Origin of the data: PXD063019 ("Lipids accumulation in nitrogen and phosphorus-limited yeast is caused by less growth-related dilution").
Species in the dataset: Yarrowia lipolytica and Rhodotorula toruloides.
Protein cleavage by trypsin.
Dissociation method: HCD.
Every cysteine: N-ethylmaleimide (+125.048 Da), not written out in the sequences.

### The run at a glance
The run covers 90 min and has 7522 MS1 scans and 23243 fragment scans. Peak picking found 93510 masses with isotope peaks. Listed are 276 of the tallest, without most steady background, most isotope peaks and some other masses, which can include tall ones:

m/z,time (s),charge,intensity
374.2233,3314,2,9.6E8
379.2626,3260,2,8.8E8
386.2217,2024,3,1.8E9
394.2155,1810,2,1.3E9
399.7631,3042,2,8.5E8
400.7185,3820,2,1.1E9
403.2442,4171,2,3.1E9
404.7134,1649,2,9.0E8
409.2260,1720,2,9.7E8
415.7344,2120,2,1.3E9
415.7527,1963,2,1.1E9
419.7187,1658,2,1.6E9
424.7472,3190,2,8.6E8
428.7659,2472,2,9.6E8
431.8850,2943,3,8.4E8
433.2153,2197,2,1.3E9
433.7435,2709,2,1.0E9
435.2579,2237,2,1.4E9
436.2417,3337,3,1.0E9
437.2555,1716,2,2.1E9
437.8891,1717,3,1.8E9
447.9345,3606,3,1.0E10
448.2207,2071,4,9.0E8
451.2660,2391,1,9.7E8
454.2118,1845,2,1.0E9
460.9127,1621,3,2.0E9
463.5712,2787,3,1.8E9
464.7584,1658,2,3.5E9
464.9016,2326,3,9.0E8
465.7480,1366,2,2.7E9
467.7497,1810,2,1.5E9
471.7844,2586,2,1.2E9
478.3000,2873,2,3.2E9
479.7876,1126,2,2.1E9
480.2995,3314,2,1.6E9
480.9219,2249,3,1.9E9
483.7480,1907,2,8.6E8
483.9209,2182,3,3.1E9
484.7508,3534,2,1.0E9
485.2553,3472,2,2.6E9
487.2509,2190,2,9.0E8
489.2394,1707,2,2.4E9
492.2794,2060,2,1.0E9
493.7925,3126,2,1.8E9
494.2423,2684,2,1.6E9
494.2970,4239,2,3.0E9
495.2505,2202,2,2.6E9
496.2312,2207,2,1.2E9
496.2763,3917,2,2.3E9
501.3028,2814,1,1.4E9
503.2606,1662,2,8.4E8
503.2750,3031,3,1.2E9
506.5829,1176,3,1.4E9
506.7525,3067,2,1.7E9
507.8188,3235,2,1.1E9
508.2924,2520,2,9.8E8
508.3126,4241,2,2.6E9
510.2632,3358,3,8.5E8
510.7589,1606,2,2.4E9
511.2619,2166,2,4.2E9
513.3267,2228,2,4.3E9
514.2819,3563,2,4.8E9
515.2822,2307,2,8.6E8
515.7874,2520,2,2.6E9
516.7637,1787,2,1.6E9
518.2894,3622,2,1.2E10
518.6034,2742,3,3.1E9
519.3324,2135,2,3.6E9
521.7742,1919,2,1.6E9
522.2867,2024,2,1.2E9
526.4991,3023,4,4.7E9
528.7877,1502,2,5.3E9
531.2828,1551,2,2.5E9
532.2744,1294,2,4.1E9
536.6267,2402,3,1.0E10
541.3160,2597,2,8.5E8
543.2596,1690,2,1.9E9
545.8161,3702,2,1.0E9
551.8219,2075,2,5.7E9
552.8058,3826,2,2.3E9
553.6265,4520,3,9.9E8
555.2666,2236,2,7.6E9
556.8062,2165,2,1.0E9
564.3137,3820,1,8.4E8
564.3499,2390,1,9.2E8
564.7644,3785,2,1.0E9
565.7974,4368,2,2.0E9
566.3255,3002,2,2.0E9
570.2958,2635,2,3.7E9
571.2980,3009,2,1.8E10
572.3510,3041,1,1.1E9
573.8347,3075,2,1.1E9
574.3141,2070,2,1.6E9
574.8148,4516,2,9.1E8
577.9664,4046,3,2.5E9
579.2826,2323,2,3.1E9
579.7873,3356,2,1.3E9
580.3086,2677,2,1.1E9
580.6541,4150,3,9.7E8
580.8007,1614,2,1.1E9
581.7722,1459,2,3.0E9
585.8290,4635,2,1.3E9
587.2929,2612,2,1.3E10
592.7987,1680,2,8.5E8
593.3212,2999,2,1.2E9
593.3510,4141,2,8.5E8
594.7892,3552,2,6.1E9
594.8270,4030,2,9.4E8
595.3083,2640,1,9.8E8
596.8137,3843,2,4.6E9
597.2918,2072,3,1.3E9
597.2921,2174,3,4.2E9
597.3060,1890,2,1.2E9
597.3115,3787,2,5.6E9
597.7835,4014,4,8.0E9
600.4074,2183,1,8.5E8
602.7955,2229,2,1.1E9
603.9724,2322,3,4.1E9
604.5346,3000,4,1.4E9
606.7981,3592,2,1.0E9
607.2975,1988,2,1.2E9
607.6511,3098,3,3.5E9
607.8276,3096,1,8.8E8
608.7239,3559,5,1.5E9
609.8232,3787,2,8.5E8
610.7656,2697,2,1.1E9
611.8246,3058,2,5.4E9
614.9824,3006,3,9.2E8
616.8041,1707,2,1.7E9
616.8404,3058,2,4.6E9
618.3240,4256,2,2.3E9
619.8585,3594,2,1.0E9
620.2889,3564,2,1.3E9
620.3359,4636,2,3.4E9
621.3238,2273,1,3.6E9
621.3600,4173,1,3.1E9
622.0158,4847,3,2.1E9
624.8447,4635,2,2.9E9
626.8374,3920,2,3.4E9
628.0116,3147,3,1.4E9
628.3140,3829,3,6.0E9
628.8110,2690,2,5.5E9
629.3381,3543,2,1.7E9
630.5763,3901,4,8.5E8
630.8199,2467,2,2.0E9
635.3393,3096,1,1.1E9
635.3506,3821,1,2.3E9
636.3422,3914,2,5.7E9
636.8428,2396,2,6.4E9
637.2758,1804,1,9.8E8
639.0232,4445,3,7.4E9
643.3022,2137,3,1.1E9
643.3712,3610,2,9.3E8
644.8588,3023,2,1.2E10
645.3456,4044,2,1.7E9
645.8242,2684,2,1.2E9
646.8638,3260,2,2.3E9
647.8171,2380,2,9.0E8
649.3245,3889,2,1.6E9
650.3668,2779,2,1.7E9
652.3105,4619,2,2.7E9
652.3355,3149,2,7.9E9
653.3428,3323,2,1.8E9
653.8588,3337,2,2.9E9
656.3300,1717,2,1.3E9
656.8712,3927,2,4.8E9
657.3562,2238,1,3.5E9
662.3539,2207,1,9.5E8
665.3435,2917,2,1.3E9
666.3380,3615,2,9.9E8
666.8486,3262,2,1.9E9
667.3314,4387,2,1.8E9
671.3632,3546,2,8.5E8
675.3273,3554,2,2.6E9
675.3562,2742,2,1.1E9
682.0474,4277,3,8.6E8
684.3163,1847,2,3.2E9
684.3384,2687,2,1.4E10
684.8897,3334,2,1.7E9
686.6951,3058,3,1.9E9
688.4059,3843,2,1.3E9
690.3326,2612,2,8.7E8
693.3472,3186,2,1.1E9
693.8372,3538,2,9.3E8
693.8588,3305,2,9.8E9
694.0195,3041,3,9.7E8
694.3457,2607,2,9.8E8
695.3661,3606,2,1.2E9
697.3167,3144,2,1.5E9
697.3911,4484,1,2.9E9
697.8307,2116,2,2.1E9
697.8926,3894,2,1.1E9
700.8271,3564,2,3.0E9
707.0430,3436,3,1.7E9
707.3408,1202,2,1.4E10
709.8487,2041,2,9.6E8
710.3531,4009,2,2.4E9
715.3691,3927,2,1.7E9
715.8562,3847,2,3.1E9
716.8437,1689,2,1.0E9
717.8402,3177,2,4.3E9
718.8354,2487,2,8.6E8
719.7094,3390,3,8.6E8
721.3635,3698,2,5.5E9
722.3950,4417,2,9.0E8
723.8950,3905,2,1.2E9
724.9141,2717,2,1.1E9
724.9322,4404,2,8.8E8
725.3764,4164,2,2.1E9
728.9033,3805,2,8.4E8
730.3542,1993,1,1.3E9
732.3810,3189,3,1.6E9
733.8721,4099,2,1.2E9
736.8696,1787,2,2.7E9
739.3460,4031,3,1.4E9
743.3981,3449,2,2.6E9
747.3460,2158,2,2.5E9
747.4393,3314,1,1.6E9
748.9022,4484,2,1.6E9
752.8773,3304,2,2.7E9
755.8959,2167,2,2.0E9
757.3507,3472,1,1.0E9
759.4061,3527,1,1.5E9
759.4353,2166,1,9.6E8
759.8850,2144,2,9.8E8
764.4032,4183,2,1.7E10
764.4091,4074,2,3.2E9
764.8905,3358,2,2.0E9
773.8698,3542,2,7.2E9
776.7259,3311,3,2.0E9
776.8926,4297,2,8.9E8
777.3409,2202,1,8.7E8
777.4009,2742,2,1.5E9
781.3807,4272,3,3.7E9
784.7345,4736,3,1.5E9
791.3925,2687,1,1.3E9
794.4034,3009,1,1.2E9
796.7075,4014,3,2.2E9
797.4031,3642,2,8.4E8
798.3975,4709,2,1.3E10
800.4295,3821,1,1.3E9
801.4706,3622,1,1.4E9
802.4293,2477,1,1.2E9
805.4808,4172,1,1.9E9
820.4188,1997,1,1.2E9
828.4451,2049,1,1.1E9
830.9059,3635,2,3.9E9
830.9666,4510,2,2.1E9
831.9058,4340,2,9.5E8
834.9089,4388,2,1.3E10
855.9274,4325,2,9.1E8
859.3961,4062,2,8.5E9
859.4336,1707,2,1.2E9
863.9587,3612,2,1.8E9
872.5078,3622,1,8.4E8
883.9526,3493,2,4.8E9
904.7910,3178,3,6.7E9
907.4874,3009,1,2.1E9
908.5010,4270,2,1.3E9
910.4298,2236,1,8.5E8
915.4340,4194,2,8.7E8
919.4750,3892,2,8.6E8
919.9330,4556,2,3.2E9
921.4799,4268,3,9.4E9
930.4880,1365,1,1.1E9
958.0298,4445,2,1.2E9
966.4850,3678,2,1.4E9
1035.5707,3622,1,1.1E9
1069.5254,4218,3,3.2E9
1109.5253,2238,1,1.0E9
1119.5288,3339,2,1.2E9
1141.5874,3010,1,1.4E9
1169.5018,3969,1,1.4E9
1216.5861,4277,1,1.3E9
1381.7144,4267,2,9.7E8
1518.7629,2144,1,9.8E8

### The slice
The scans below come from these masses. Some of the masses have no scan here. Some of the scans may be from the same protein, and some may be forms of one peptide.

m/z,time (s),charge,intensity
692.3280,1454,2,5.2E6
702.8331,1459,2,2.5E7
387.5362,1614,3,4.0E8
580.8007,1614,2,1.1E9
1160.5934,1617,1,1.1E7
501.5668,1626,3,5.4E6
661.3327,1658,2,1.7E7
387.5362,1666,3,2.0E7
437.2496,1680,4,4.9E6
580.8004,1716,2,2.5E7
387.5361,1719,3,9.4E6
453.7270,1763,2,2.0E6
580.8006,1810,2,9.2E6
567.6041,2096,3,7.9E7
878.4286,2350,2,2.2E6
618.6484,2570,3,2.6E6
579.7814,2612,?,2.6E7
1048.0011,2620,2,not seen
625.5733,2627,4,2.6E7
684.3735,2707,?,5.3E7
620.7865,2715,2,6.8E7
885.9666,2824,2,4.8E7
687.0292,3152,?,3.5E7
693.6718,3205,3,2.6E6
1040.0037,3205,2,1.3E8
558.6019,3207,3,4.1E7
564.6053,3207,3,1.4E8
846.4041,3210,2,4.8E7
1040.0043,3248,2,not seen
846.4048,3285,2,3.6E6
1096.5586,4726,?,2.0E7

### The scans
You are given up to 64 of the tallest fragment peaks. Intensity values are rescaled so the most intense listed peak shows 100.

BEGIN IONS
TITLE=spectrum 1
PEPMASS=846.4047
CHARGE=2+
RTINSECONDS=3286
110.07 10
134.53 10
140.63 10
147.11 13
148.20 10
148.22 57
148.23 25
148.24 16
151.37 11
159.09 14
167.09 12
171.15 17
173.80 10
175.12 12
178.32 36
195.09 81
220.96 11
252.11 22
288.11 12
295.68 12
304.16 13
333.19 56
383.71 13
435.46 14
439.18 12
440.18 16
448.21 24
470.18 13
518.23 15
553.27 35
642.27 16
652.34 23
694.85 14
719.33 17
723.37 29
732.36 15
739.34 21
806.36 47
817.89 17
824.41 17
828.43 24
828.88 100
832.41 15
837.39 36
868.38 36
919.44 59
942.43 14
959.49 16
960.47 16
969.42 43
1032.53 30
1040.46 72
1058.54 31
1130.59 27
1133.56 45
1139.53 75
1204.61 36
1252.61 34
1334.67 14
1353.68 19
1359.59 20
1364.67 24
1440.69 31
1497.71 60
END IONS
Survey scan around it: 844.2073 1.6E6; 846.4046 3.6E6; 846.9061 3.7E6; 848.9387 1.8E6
Match: GHGSTIVATGTFDDWK [0.99]
From: AMP-activated protein kinase glycogen-binding domain-containing protein (AAT19DRAFT_14961, A0A2T0A9D1)
Annotation:
ion	m/z
imm. H	110.07
y1	147.11
imm. W	159.09
a2	167.09
b2	195.09
b3	252.11
y2	333.19
b5	440.18
b6	553.27
b7	652.34
b8	723.37
y15++	817.89
b9	824.41
parent-H2O++	837.39
y7	868.38
y8	969.42
y9	1040.46
y10	1139.53
y11	1252.61
y12	1353.68
b14	1359.59
y13	1440.69
y14	1497.71

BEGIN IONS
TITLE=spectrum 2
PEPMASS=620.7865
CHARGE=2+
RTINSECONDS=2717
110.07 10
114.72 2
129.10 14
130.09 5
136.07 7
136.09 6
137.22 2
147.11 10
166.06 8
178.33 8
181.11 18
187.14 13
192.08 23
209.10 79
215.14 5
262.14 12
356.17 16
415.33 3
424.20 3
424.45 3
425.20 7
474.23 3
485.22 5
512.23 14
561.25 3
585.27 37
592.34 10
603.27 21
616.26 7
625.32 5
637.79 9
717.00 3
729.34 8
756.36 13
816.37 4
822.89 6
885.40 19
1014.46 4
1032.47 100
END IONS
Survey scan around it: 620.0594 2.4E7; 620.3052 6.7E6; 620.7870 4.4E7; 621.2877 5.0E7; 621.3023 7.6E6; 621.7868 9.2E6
Match: AHFEMLSYDK [0.99]
From: Putative 20S cyclosome subunit BimA/Nuc2/Cdc27 (FGENESH: predicted gene_7.38, A0A0K3CGU5)
Annotation:
ion	m/z
imm. H	110.07
y1-H2O	129.10
y1-NH3	130.09
imm. Y	136.07
y1	147.11
a2	181.11
b2	209.10
y2	262.14
b3	356.17
y3	425.20
b4	485.22
y4	512.23
y9++	585.27
b5	616.26
y5	625.32
b6	729.34
y6	756.36
b7	816.37
y7	885.40
y8-H2O	1014.46
y8	1032.47

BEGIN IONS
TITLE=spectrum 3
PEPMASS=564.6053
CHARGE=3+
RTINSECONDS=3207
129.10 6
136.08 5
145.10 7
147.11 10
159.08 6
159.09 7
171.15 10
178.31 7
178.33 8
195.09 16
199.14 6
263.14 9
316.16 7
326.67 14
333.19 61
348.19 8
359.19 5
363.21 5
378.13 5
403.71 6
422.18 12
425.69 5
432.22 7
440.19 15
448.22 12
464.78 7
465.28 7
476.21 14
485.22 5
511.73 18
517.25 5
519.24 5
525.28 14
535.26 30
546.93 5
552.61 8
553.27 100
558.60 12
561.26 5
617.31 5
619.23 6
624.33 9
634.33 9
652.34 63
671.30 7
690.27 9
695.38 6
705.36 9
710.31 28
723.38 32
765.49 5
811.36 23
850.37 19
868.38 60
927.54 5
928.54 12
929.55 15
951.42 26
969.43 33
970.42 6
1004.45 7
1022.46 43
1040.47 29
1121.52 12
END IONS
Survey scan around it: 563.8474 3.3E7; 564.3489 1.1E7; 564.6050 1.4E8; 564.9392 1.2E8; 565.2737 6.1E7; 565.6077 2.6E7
The same neutral mass as scan 1, in a different charge state. The peaks in common include that scan's b6, b7, b8, y1, y2, y7, y8 and y9.
Match: GHGSTIVATGTFDDWK [0.99]
From: AMP-activated protein kinase glycogen-binding domain-containing protein (AAT19DRAFT_14961, A0A2T0A9D1)
Annotation:
ion	m/z
y1-H2O	129.10
y1	147.11
TG internal	159.08
imm. W	159.09
b2	195.09
y2-NH3	316.16
b7++	326.67
y2	333.19
GSTI internal	359.19
FDD internal	378.13
b9-H2O++	403.71
b5-H2O	422.18
y7-H2O++	425.69
b10-H2O++	432.22
b5	440.19
y3	448.22
y8-H2O++	476.21
y8++	485.22
y9-H2O++	511.73
a6	525.28
b6-H2O	535.26
b6	553.27
parent-H2O+++	558.60
y10-H2O++	561.26
b7-H2O	634.33
b7	652.34
b14-H2O++	671.30
a8	695.38
b8-H2O	705.36
y5	710.31
b8	723.38
y6	811.36
y7-H2O	850.37
y7	868.38
y8-H2O	951.42
y8	969.43
y9-H2O	1022.46
y9	1040.47
y10-H2O	1121.52

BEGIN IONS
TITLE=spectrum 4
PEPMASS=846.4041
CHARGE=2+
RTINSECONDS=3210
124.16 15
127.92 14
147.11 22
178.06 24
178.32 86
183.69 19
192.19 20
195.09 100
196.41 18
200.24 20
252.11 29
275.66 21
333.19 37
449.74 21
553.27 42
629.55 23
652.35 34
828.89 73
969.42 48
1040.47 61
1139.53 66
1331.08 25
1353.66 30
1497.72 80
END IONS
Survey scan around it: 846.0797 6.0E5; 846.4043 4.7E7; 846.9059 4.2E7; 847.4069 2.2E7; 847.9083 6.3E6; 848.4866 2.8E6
The same neutral mass as scan 3, in a different charge state and at about the same time. The peaks in common include that scan's b2, b6, b7, y1, y2, y8 and y9.
Match: GHGSTIVATGTFDDWK [0.99]
From: AMP-activated protein kinase glycogen-binding domain-containing protein (AAT19DRAFT_14961, A0A2T0A9D1)
Annotation:
ion	m/z
y1	147.11
b2	195.09
b3	252.11
y2	333.19
b6	553.27
b7	652.35
y8	969.42
y9	1040.47
y10	1139.53
y12	1353.66
y14	1497.72

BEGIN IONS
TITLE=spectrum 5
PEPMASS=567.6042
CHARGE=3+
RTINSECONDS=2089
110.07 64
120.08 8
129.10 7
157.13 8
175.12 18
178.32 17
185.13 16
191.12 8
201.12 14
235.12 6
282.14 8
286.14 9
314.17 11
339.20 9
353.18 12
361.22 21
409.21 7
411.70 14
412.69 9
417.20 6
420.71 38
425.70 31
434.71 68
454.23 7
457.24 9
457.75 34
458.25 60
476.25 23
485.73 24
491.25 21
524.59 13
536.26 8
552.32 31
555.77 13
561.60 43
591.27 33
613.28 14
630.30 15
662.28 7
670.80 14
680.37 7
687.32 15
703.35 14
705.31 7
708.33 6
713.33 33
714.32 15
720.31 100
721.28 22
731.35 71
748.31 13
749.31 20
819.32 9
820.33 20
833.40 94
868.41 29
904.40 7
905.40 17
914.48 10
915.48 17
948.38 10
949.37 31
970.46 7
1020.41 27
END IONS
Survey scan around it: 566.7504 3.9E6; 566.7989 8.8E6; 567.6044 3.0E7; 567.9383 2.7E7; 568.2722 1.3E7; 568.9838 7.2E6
Match: ERWSATHLEDDSVR [0.99]
From: BY PROTMAP: gi|472586991|gb|EMS24490.1| glycerone kinase [Rhodosporidium toruloides NP11] gi|647394824|emb|CDR36058.1| RHTO0S01e13278g1_1 [Rhodosporidium toruloides] (FGENESH: predicted gene_2.317, A0A0K3C9I8)
Annotation:
ion	m/z
imm. H	110.07
y1	175.12
y3	361.22
y7++	417.20
b7-H2O++	425.70
b7++	434.71
y4	476.25
y8++	485.73
b8++	491.25
y13+++	524.59
y9++	536.26
b9++	555.77
parent-H2O+++	561.60
y5	591.27
b10++	613.28
b5	630.30
b11-NH3++	662.28
b11++	670.80
a6	703.35
b12-H2O++	705.31
y12++	708.33
b6-H2O	713.33
b12++	714.32
y6	720.31
b6	731.35
y7	833.40
b7	868.41
y8	970.46

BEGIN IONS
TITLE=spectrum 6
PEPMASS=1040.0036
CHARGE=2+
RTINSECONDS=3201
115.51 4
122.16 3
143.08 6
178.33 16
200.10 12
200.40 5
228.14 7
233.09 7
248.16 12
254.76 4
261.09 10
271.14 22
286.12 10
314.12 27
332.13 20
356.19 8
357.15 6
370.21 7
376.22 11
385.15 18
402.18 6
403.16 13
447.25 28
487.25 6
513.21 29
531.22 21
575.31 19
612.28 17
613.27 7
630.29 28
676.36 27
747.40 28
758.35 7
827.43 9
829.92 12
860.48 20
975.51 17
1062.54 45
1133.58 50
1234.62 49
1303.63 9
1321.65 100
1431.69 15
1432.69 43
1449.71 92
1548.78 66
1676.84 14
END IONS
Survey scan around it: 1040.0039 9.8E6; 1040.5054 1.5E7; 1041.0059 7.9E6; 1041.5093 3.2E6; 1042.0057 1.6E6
Match: EMAAQVQSTASDLATQAQTK [0.99]
From: AMP-activated protein kinase glycogen-binding domain-containing protein (AAT19DRAFT_14961, A0A2T0A9D1)
Annotation:
ion	m/z
AA internal	143.08
AQ internal	200.10
QV internal	228.14
a2	233.09
y2	248.16
b2	261.09
AAQ internal	271.14
b3-H2O	314.12
b3	332.13
QVQ internal	356.19
AAQV internal	370.21
y3	376.22
b4-H2O	385.15
MAAQ internal	402.18
b4	403.16
y4	447.25
b5-H2O	513.21
b5	531.22
y5	575.31
b6-H2O	612.28
b6-NH3	613.27
b6	630.29
y6	676.36
y7	747.40
b7	758.35
y16-H2O++	829.92
y8	860.48
y9	975.51
y10	1062.54
y11	1133.58
y12	1234.62
y13-H2O	1303.63
y13	1321.65
y14-H2O	1431.69
y14-NH3	1432.69
y14	1449.71
y15	1548.78
y16	1676.84

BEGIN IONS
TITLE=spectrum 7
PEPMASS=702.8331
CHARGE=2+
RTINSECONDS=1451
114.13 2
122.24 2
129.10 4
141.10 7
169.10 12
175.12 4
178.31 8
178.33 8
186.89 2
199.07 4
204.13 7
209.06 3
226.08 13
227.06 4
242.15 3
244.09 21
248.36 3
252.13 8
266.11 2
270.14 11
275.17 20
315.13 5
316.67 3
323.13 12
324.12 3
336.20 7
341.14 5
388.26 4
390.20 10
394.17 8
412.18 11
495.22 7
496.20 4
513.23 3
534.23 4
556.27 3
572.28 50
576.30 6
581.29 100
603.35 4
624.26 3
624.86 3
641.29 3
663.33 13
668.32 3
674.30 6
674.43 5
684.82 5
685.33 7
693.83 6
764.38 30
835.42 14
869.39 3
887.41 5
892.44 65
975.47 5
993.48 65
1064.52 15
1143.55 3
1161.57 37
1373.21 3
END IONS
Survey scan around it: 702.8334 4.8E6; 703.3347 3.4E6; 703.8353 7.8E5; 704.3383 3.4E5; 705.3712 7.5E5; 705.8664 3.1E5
Match: ENPATGATSSVDAGK [0.99]
From: Proteophosphoglycan ppg4 (FGENESH: predicted gene_1.741, A0A0K3C8R8)
Annotation:
ion	m/z
y1-H2O	129.10
PA-CO internal	141.10
PA internal	169.10
y2	204.13
b2-H2O	226.08
b2-NH3	227.06
b2	244.09
PAT-H2O internal	252.13
PAT internal	270.14
y3	275.17
b3-H2O	323.13
b3-NH3	324.12
b3	341.14
y4	390.20
b4-H2O	394.17
b4	412.18
b5-H2O	495.22
b5-NH3	496.20
b5	513.23
y13-H2O++	572.28
y6	576.30
y13++	581.29
b7-NH3	624.26
b7	641.29
y7	663.33
parent-H2O++	693.83
y8	764.38
y9	835.42
y10	892.44
y11-H2O	975.47
y11	993.48
y12	1064.52
y13-H2O	1143.55
y13	1161.57

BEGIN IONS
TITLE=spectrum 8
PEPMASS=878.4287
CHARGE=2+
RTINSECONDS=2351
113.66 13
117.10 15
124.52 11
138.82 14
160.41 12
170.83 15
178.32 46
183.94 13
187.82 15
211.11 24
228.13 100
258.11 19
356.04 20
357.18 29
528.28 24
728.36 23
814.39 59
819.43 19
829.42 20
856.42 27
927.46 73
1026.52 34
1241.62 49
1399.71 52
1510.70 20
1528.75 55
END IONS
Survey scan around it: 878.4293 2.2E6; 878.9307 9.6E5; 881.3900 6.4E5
Match: VQESASQVAQEAHTTAV [0.99]
From: AMP-activated protein kinase glycogen-binding domain-containing protein (AAT19DRAFT_14961, A0A2T0A9D1)
Annotation:
ion	m/z
b2-NH3	211.11
b2	228.13
QE internal	258.11
b3	357.18
y5	528.28
y7	728.36
b8	829.42
y8	856.42
y9	927.46
y10	1026.52
y12	1241.62
y14	1399.71
y15-H2O	1510.70
y15	1528.75

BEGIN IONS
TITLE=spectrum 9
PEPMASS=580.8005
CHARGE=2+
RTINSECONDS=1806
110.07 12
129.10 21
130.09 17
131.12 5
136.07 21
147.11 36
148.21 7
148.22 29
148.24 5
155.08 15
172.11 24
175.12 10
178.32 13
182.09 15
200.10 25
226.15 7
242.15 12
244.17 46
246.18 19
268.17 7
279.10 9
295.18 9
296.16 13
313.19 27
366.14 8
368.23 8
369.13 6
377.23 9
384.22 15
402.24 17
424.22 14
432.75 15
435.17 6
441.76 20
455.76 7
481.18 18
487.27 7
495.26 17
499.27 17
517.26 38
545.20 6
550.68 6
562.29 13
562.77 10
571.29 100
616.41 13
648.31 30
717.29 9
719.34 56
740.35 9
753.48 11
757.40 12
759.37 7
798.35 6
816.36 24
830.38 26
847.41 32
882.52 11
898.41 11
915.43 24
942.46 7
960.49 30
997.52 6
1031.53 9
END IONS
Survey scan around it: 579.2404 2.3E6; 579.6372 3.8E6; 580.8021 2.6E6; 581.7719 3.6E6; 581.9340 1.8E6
Match: YDEHTAVVVK [0.99]
From: AMP-activated protein kinase glycogen-binding domain-containing protein (AAT19DRAFT_14961, A0A2T0A9D1)
Annotation:
ion	m/z
imm. H	110.07
y1-H2O	129.10
y1-NH3	130.09
imm. Y	136.07
y1	147.11
y2	246.18
b2	279.10
y7-H2O++	368.23
y7++	377.23
y8-H2O++	432.75
y8++	441.76
y9++	499.27
b4	545.20
y6	616.41
b6	717.29
y7	753.48
b7-H2O	798.35
b7	816.36
y8	882.52
b8	915.43
y9	997.52

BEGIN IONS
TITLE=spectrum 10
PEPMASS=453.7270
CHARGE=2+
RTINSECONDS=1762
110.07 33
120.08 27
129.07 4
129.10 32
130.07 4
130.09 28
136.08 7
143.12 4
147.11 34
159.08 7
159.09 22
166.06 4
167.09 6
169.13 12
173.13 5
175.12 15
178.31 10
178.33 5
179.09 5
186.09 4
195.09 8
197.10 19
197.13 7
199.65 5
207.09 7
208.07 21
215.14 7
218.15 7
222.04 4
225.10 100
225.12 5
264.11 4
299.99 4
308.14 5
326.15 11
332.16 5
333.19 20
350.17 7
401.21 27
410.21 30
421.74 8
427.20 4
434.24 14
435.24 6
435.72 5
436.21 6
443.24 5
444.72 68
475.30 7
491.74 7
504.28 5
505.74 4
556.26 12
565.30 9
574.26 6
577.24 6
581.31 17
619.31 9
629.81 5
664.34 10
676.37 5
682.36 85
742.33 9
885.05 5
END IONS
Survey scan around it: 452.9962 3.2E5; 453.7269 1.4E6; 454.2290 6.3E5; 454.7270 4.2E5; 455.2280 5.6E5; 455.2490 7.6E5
Match: SHTFTWK [0.99]
From: AMP-activated protein kinase glycogen-binding domain-containing protein (AAT19DRAFT_14961, A0A2T0A9D1)
Annotation:
ion	m/z
imm. H	110.07
imm. F	120.08
y1-H2O	129.10
y1-NH3	130.09
y1	147.11
imm. W	159.09
a2	197.10
b2-H2O	207.09
b2	225.10
b3-H2O	308.14
b3	326.15
TFT-H2O internal	332.16
y2	333.19
TFT internal	350.17
y6-H2O++	401.21
y6++	410.21
y3	434.24
parent-H2O++	444.72
b5-H2O	556.26
b5	574.26
y4	581.31
y5-H2O	664.34
y5	682.36
b6-H2O	742.33

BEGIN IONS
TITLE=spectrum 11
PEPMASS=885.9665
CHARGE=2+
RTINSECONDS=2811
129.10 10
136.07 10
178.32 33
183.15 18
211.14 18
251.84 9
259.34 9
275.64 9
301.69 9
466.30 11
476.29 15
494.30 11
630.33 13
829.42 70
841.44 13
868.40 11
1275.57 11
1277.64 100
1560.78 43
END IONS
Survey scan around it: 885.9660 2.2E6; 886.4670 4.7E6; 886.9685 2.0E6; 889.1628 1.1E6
Match: LPPSVPASSAYAPTSPTK [0.60]
From: Uncharacterized protein (FGENESH: predicted gene_9.367, A0A0K3CL25), if the peptide is right
Annotation:
ion	m/z
y1-H2O	129.10
imm. Y	136.07
a2	183.15
b2	211.14
a5	466.30
b5-H2O	476.29
b5	494.30
y6	630.33
y17++	829.42
y13	1277.64
y16	1560.78

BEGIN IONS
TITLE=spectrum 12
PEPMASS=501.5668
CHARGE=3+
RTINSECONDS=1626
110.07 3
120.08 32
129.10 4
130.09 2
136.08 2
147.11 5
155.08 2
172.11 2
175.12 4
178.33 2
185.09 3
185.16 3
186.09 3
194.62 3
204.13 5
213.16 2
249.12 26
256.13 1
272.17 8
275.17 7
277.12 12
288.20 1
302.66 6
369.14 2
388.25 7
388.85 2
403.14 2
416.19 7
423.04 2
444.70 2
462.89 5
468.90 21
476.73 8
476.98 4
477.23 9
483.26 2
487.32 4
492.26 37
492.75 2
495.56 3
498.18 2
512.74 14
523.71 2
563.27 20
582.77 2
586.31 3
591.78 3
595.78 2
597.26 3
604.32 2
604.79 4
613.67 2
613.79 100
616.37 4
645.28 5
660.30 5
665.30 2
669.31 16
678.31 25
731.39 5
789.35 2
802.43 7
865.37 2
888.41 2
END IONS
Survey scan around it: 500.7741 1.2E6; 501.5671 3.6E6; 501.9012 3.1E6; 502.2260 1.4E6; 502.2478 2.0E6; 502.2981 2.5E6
Match: FETTAAYDTDGRR [0.99]
From: Proteophosphoglycan ppg4 (FGENESH: predicted gene_1.741, A0A0K3C8R8)
Annotation:
ion	m/z
imm. F	120.08
imm. Y	136.08
y1	175.12
y3++	194.62
a2	249.12
b2	277.12
y5++	302.66
y8++	477.23
parent-H2O+++	495.56
y9++	512.74
y10++	563.27
y5-H2O	586.31
y5	604.32
y11-H2O++	604.79
y11++	613.79
y12-H2O++	669.31
y12++	678.31
y7-NH3	865.37

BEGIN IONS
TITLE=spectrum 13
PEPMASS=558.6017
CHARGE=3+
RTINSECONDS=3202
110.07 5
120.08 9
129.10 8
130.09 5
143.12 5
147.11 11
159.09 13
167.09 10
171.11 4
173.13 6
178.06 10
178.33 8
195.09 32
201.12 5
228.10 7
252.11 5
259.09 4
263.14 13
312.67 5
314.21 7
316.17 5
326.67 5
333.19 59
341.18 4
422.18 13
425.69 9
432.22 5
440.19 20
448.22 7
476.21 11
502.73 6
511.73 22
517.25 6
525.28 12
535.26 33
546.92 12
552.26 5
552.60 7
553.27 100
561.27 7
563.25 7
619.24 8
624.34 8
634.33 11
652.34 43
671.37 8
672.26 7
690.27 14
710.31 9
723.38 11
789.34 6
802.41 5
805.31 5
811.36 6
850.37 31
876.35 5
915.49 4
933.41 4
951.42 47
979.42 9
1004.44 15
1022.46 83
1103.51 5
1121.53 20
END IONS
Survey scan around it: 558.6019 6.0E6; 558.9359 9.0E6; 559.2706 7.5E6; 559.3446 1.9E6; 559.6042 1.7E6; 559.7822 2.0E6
Match: GHGSTIVATGT(-h2o)FDDWK [0.40]; GHGSTIVAT(-h2o)GTFDDWK [0.35]
Positional isomers that this scan does not fully resolve.
From: AMP-activated protein kinase glycogen-binding domain-containing protein (AAT19DRAFT_14961, A0A2T0A9D1), if the peptide is right
Annotation, taking the likeliest candidate:
ion	m/z
imm. H	110.07
imm. F	120.08
y1-H2O	129.10
y1-NH3	130.09
VA-CO internal	143.12
y1	147.11
imm. W	159.09
a2	167.09
VA internal	171.11
b2	195.09
b3	252.11
TIV internal	314.21
y2-NH3	316.17
b7++	326.67
y2	333.19
b5-H2O	422.18
y7++	425.69
b10-H2O++	432.22
b5	440.19
y3	448.22
y8++	476.21
y9-H2O++	502.73
y9++	511.73
a6	525.28
b6-H2O	535.26
y10-H2O++	552.26
parent-H2O+++	552.60
b6	553.27
y10++	561.27
y4	563.25
b7-H2O	634.33
b7	652.34
y5	710.31
b8	723.38
y7	850.37
y8-H2O	933.41
y8	951.42
y9-H2O	1004.44
y9	1022.46
y10-H2O	1103.51
y10	1121.53

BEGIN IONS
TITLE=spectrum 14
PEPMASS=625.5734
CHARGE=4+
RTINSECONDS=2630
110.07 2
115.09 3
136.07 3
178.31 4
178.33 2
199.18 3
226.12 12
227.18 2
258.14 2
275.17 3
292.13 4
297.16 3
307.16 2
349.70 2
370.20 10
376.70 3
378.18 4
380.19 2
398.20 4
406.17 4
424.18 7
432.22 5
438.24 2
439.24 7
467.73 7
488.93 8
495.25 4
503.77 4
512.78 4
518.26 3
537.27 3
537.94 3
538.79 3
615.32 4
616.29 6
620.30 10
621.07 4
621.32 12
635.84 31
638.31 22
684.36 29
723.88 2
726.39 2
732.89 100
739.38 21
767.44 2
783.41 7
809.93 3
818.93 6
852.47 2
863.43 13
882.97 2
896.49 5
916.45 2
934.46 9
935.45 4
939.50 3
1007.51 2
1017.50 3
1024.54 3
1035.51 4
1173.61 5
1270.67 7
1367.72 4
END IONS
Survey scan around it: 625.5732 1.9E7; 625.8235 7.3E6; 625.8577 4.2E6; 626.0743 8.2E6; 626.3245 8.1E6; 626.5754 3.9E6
Match: PGPGDLTPQATPPPPHSIPSATHAR [0.99]
From: Uncharacterized protein (FGENESH: predicted gene_9.367, A0A0K3CL25)
Annotation:
ion	m/z
imm. H	110.07
PQ internal	226.12
PQA internal	297.16
y7++	370.20
TPQA internal	398.20
b5-H2O	406.17
b5	424.18
y14+++	488.93
PQATP internal	495.25
b6	537.27
y10++	538.79
b7-H2O	620.30
parent-H2O++++	621.07
y18+++	621.32
y12++	635.84
b7	638.31
y13++	684.36
y14-H2O++	723.88
y14++	732.89
y7	739.38
y15++	783.41
y16-H2O++	809.93
y16++	818.93
y8	852.47
b9	863.43
y17++	882.97
b10-H2O	916.45
b10	934.46
y9	939.50
b11-H2O	1017.50
b11	1035.51
y11	1173.61
y12	1270.67
y13	1367.72

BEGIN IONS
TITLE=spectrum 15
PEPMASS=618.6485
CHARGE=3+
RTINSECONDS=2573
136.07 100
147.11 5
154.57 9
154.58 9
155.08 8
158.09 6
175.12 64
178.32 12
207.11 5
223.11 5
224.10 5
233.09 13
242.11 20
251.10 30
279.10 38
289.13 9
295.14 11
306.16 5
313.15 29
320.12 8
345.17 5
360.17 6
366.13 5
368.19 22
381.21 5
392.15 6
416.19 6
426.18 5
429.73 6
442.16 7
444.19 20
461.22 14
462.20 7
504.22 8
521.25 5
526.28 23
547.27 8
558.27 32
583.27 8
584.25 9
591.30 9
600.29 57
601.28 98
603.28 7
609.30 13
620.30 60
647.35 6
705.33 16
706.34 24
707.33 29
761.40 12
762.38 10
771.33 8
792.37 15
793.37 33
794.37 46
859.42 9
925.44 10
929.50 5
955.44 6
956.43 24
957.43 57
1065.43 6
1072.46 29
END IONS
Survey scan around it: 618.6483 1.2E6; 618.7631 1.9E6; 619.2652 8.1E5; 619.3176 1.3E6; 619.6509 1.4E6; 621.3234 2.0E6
Match: RHPAELGPAYDGAVAAMK [0.90]
From: BY PROTMAP: gi|472586105|gb|EMS23647.1| indoleamine 2,3-dioxygenase [Rhodosporidium toruloides NP11] gi|647395490|emb|CDR36942.1| RHTO0S02e08856g1_1 [Rhodosporidium toruloides] (FGENESH: predicted gene_8.205, A0A0K3CFJ4)
Annotation:
ion	m/z
imm. Y	136.07
y1	147.11
b7++	381.21
b8++	429.73
y11++	547.27
b5	591.30
y7	647.35
b7	761.40
y8	762.38
y9	925.44
b9	929.50

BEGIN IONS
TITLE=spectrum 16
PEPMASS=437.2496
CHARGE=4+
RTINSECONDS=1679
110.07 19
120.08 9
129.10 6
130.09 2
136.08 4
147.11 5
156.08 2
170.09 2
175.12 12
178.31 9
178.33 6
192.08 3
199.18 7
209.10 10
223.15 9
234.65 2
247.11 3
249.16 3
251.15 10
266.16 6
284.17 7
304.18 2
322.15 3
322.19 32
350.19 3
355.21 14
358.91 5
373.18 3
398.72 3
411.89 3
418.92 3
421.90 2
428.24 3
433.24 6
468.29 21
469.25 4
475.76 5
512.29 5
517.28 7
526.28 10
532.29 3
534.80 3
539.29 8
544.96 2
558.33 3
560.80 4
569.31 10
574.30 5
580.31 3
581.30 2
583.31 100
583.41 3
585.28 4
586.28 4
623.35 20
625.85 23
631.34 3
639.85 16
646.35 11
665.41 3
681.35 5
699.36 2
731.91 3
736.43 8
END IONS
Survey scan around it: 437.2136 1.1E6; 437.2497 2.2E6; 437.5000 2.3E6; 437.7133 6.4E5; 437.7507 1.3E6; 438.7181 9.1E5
Match: LDRSPARPGTNILAHK [0.99]
From: BCAS3 WD40 domain-containing protein (AAT19DRAFT_11498, A0A2S9ZWX9)
Annotation:
ion	m/z
imm. H	110.07
y1-H2O	129.10
y1-NH3	130.09
y1	147.11
AH internal	209.10
y4++	234.65
y7+++	266.16
y2	284.17
LAH internal	322.19
y3	355.21
b7++	398.72
y4	468.29
b9++	475.76
b10-H2O++	517.28
b10++	526.28
b5	569.31
b11-H2O++	574.30
b11++	583.31
b12-NH3++	631.34
b12++	639.85
b14++	731.91

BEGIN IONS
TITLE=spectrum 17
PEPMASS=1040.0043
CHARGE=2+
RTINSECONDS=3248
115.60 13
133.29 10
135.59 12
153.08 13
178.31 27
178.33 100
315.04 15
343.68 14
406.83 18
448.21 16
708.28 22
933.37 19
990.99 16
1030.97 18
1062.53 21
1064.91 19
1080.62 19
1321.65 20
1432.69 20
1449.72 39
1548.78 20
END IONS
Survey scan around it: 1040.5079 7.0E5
Same precursor as scan 6. Recurring here: that scan's y10, y13, y14 and y15.
Match: EMAAQVQSTASDLATQAQTK [0.60]
From: AMP-activated protein kinase glycogen-binding domain-containing protein (AAT19DRAFT_14961, A0A2T0A9D1), if the peptide is right
Annotation:
ion	m/z
y10	1062.53
y13	1321.65
y14-NH3	1432.69
y14	1449.72
y15	1548.78

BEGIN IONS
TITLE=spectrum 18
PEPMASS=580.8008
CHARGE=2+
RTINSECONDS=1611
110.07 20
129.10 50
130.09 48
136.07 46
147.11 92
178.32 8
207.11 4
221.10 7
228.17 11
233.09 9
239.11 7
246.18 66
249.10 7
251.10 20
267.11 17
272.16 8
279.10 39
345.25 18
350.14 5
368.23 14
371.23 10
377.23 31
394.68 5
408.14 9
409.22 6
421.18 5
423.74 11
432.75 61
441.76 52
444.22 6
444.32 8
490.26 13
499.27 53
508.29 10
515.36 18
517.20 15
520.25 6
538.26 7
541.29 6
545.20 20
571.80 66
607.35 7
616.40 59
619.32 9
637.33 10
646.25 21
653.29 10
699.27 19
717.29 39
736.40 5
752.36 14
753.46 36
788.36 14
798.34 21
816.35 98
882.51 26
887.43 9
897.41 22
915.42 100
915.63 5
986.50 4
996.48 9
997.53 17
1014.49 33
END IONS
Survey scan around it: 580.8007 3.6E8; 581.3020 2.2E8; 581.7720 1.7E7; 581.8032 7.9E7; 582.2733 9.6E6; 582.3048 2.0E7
Same precursor as scan 9, but 3 min earlier. Shared peaks include scan 9's y2, y6, y7, y7++, y8, y8++, y9 and y9++.
Match: YDEHTAVVVK [0.99]
From: AMP-activated protein kinase glycogen-binding domain-containing protein (AAT19DRAFT_14961, A0A2T0A9D1)
Annotation:
ion	m/z
imm. H	110.07
y1-H2O	129.10
y1-NH3	130.09
imm. Y	136.07
y1	147.11
HT-H2O internal	221.10
y2-H2O	228.17
HT internal	239.11
y2	246.18
EH-H2O internal	249.10
a2	251.10
EH internal	267.11
TAV internal	272.16
b2	279.10
y3	345.25
b6-H2O++	350.14
y7-H2O++	368.23
TAVV internal	371.23
y7++	377.23
b3	408.14
HTAV internal	409.22
y8-H2O++	432.75
y8++	441.76
y4	444.32
y9-H2O++	490.26
y9++	499.27
y5	515.36
a4	517.20
b4	545.20
parent-H2O++	571.80
y6	616.40
b5	646.25
b6-H2O	699.27
b6	717.29
y7	753.46
a7	788.36
b7-H2O	798.34
b7	816.35
y8	882.51
a8	887.43
b8-H2O	897.41
b8	915.42
a9	986.50
b9-H2O	996.48
y9	997.53
b9	1014.49

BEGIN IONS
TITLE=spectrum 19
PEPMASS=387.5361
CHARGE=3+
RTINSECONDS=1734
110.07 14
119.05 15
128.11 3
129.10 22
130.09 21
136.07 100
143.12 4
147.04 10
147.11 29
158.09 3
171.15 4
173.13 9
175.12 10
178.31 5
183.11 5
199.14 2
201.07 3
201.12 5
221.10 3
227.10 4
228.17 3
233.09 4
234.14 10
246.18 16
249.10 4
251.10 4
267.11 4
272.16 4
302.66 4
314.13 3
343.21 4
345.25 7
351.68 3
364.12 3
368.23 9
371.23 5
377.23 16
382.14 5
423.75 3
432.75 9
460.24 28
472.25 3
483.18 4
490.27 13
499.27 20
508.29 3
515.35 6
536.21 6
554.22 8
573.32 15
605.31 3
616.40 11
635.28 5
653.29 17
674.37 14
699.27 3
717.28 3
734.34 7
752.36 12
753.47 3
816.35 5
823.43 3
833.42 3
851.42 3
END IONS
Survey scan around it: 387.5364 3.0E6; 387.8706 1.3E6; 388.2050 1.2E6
The same neutral mass as scan 9, in a different charge state. Shared peaks include that scan's b6, b7, y1, y2, y6, y7, y7++ and y9++.
Match: YDEHTAVVVK [0.99]
From: AMP-activated protein kinase glycogen-binding domain-containing protein (AAT19DRAFT_14961, A0A2T0A9D1)
Annotation:
ion	m/z
imm. H	110.07
y1-H2O	129.10
y1-NH3	130.09
imm. Y	136.07
y1	147.11
VV-CO internal	171.15
y3++	173.13
VV internal	199.14
y2-H2O	228.17
y2	246.18
EH-H2O internal	249.10
a2	251.10
EH internal	267.11
y3	345.25
DEH-H2O internal	364.12
y7-H2O++	368.23
TAVV internal	371.23
y7++	377.23
DEH internal	382.14
y8-H2O++	432.75
DEHT internal	483.18
y9-H2O++	490.27
y9++	499.27
y5	515.35
y6	616.40
b6-H2O	699.27
b6	717.28
y7	753.47
b7	816.35

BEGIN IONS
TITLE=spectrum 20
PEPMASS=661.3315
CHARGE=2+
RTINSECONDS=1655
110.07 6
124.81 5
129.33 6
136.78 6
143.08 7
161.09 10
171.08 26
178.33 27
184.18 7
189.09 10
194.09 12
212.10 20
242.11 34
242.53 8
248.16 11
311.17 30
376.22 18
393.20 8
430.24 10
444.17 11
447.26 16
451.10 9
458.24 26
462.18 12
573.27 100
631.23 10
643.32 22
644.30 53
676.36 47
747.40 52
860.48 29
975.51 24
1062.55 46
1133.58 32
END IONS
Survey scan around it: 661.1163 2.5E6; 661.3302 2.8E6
Relative to scan 6, this peptide measures about 757.34 Da lighter. Recurring here: that scan's y3, y4, y6, y7, y8, y9, y10 and y11.
Match: STASDLATQAQTK [0.99]
From: AMP-activated protein kinase glycogen-binding domain-containing protein (AAT19DRAFT_14961, A0A2T0A9D1)
Annotation:
ion	m/z
a2	161.09
b2-H2O	171.08
b2	189.09
b3-H2O	242.11
y2	248.16
y3	376.22
b5-H2O	444.17
y4	447.26
b5	462.18
y6	676.36
y7	747.40
y8	860.48
y9	975.51
y10	1062.55
y11	1133.58

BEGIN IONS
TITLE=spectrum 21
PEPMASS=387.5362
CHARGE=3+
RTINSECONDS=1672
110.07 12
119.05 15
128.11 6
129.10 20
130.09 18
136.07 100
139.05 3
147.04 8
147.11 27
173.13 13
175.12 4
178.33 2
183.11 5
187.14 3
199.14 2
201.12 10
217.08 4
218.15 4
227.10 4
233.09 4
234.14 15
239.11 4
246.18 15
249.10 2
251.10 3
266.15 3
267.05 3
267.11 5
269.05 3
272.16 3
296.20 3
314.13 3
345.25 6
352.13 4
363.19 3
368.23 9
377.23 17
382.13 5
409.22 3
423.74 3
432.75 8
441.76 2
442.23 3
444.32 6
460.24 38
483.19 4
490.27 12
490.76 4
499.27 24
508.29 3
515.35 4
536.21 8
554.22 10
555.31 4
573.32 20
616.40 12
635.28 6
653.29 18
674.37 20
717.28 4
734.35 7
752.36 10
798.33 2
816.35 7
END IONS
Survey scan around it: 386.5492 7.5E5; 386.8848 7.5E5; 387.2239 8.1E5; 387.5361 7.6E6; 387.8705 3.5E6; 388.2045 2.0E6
The same neutral mass as scan 18, at another charge. Shared peaks include that scan's y2, y3, y4, y5, y6, y7++, y8++ and y9++.
Match: YDEHTAVVVK [0.99]
From: AMP-activated protein kinase glycogen-binding domain-containing protein (AAT19DRAFT_14961, A0A2T0A9D1)
Annotation:
ion	m/z
imm. H	110.07
y1-H2O	129.10
y1-NH3	130.09
imm. Y	136.07
y1	147.11
y3++	173.13
VV internal	199.14
HT internal	239.11
y2	246.18
EH-H2O internal	249.10
a2	251.10
EH internal	267.11
TAV internal	272.16
y3	345.25
y7-H2O++	368.23
y7++	377.23
DEH internal	382.13
HTAV internal	409.22
y8-H2O++	432.75
y8++	441.76
y4	444.32
y9-H2O++	490.27
y9-NH3++	490.76
y9++	499.27
y5	515.35
y6	616.40
b6	717.28
b7	816.35
Probable second peptide in the scan: VTLPESK (2+, m/z 387.22): b2 201.12, y2 234.14, y3 363.19, y4 460.24, y5 573.32, y6 674.37

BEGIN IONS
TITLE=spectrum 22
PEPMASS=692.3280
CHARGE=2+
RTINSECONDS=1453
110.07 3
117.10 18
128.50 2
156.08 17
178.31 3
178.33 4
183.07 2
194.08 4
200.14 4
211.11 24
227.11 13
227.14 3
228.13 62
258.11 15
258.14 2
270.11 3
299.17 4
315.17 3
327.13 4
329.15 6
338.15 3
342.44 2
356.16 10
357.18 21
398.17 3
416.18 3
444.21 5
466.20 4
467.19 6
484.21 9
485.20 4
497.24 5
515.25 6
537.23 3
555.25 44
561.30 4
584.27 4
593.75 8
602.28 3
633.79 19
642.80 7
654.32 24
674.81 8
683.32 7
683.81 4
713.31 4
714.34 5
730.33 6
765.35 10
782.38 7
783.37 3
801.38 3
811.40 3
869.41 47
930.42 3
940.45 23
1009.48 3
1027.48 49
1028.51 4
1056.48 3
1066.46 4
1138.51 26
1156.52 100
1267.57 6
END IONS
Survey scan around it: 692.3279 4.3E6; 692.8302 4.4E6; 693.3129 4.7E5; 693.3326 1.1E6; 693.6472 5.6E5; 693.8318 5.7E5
Compared with scan 8, the neutral mass is about 372.20 Da lighter. The peaks in common include scan 8's b2 and b3. Moved by the same mass: scan 8's y5 to 156.08 (y1 here), y7 to 356.16 (y3 here), y8 to 484.21 (y4 here), y9 to 555.25 (y5 here), y10 to 654.32 (y6 here).
Match: VQESASQVAQEAH [0.99]
From: AMP-activated protein kinase glycogen-binding domain-containing protein (AAT19DRAFT_14961, A0A2T0A9D1)
Annotation:
ion	m/z
imm. H	110.07
y1	156.08
a2	200.14
b2-NH3	211.11
y2	227.11
b2	228.13
QE internal	258.11
QVA internal	299.17
SQV internal	315.17
AQE internal	329.15
y3-H2O	338.15
y3	356.16
b3	357.18
b4	444.21
y4-H2O	466.20
y4-NH3	467.19
y4	484.21
b5-H2O	497.24
b5	515.25
y5-H2O	537.23
y5	555.25
b6-H2O	584.27
b6	602.28
y12-H2O++	633.79
y12++	642.80
y6	654.32
parent-H2O++	683.32
parent-NH3++	683.81
b7-NH3	713.31
b7	730.33
y7-NH3	765.35
y7	782.38
b8-H2O	811.40
y8	869.41
y9	940.45
y10-H2O	1009.48
y10	1027.48
b10	1028.51
y11-H2O	1138.51
y11	1156.52
y12-NH3	1267.57

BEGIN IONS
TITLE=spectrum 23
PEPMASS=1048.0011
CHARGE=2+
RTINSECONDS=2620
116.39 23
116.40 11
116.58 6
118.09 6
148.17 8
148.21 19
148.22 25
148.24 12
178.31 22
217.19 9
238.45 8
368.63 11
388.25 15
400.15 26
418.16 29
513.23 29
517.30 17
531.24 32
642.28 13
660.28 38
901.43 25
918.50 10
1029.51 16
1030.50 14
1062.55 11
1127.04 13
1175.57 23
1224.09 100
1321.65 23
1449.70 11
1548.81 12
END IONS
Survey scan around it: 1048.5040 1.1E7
Against scan 6, the neutral mass is about 15.99 Da heavier. The peaks in common include that scan's y10, y13, y14 and y15.
Match: EM(ox)AAQVQSTASDLATQAQTK [0.60]
From: AMP-activated protein kinase glycogen-binding domain-containing protein (AAT19DRAFT_14961, A0A2T0A9D1), if the peptide is right
Annotation:
ion	m/z
y10	1062.55
y13	1321.65
y14	1449.70
y15	1548.81

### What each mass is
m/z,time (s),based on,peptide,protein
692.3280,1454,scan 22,VQESASQVAQEAH,AMP-activated protein kinase glycogen-binding domain-containing protein (A0A2T0A9D1)
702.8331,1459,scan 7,ENPATGATSSVDAGK,Proteophosphoglycan ppg4 (A0A0K3C8R8)
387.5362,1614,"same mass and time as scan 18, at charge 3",YDEHTAVVVK,AMP-activated protein kinase glycogen-binding domain-containing protein (A0A2T0A9D1)
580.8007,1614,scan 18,YDEHTAVVVK,AMP-activated protein kinase glycogen-binding domain-containing protein (A0A2T0A9D1)
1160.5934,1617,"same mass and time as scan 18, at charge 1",YDEHTAVVVK,AMP-activated protein kinase glycogen-binding domain-containing protein (A0A2T0A9D1)
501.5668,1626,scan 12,FETTAAYDTDGRR,Proteophosphoglycan ppg4 (A0A0K3C8R8)
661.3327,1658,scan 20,STASDLATQAQTK,AMP-activated protein kinase glycogen-binding domain-containing protein (A0A2T0A9D1)
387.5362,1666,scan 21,YDEHTAVVVK,AMP-activated protein kinase glycogen-binding domain-containing protein (A0A2T0A9D1)
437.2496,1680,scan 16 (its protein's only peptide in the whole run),LDRSPARPGTNILAHK,BCAS3 WD40 domain-containing protein (A0A2S9ZWX9) (rests on one peptide)
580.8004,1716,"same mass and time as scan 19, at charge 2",YDEHTAVVVK,AMP-activated protein kinase glycogen-binding domain-containing protein (A0A2T0A9D1)
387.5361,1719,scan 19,YDEHTAVVVK,AMP-activated protein kinase glycogen-binding domain-containing protein (A0A2T0A9D1)
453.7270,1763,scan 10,SHTFTWK,AMP-activated protein kinase glycogen-binding domain-containing protein (A0A2T0A9D1)
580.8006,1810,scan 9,YDEHTAVVVK,AMP-activated protein kinase glycogen-binding domain-containing protein (A0A2T0A9D1)
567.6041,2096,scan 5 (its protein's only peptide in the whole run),ERWSATHLEDDSVR,BY PROTMAP: gi|472586991|gb|EMS24490.1| glycerone kinase [Rhodosporidium toruloides NP11] gi|647394824|emb|CDR36058.1| RHTO0S01e13278g1_1 [Rhodosporidium toruloides] (A0A0K3C9I8) (rests on one peptide)
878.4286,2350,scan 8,VQESASQVAQEAHTTAV,AMP-activated protein kinase glycogen-binding domain-containing protein (A0A2T0A9D1)
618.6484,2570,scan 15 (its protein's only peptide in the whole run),RHPAELGPAYDGAVAAMK,"BY PROTMAP: gi|472586105|gb|EMS23647.1| indoleamine 2,3-dioxygenase [Rhodosporidium toruloides NP11] gi|647395490|emb|CDR36942.1| RHTO0S02e08856g1_1 [Rhodosporidium toruloides] (A0A0K3CFJ4) (rests on one peptide)"
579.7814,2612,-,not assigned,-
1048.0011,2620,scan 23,EM(ox)AAQVQSTASDLATQAQTK (uncertain),"AMP-activated protein kinase glycogen-binding domain-containing protein (A0A2T0A9D1), if the peptide is right"
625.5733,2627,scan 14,PGPGDLTPQATPPPPHSIPSATHAR,Uncharacterized protein (A0A0K3CL25)
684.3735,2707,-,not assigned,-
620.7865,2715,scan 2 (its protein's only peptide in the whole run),AHFEMLSYDK,Putative 20S cyclosome subunit BimA/Nuc2/Cdc27 (A0A0K3CGU5) (rests on one peptide)
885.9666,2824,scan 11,LPPSVPASSAYAPTSPTK (uncertain),"Uncharacterized protein (A0A0K3CL25), if the peptide is right"
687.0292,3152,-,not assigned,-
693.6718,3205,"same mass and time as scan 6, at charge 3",EMAAQVQSTASDLATQAQTK,AMP-activated protein kinase glycogen-binding domain-containing protein (A0A2T0A9D1)
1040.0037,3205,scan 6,EMAAQVQSTASDLATQAQTK,AMP-activated protein kinase glycogen-binding domain-containing protein (A0A2T0A9D1)
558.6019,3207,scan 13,GHGSTIVATGT(-h2o)FDDWK (only a guess),"AMP-activated protein kinase glycogen-binding domain-containing protein (A0A2T0A9D1), if the peptide is right"
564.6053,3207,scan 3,GHGSTIVATGTFDDWK,AMP-activated protein kinase glycogen-binding domain-containing protein (A0A2T0A9D1)
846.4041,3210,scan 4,GHGSTIVATGTFDDWK,AMP-activated protein kinase glycogen-binding domain-containing protein (A0A2T0A9D1)
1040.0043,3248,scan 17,EMAAQVQSTASDLATQAQTK (uncertain),"AMP-activated protein kinase glycogen-binding domain-containing protein (A0A2T0A9D1), if the peptide is right"
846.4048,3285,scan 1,GHGSTIVATGTFDDWK,AMP-activated protein kinase glycogen-binding domain-containing protein (A0A2T0A9D1)
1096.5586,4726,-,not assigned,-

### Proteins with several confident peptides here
- Scans 1, 3, 4, 6, 8, 9, 10, 18, 19, 20, 21 and 22: 7 peptides of AMP-activated protein kinase glycogen-binding domain-containing protein (AAT19DRAFT_14961, A0A2T0A9D1). These scans cover residues 7-29, 148-167, 252-268 and 319-328 of its 760 residues. Scans 13, 17 and 23 may belong here too.
- Scans 7 and 12: 2 peptides of Proteophosphoglycan ppg4 (FGENESH: predicted gene_1.741, A0A0K3C8R8). These scans cover residues 44-58 and 213-225 of its 1307 residues.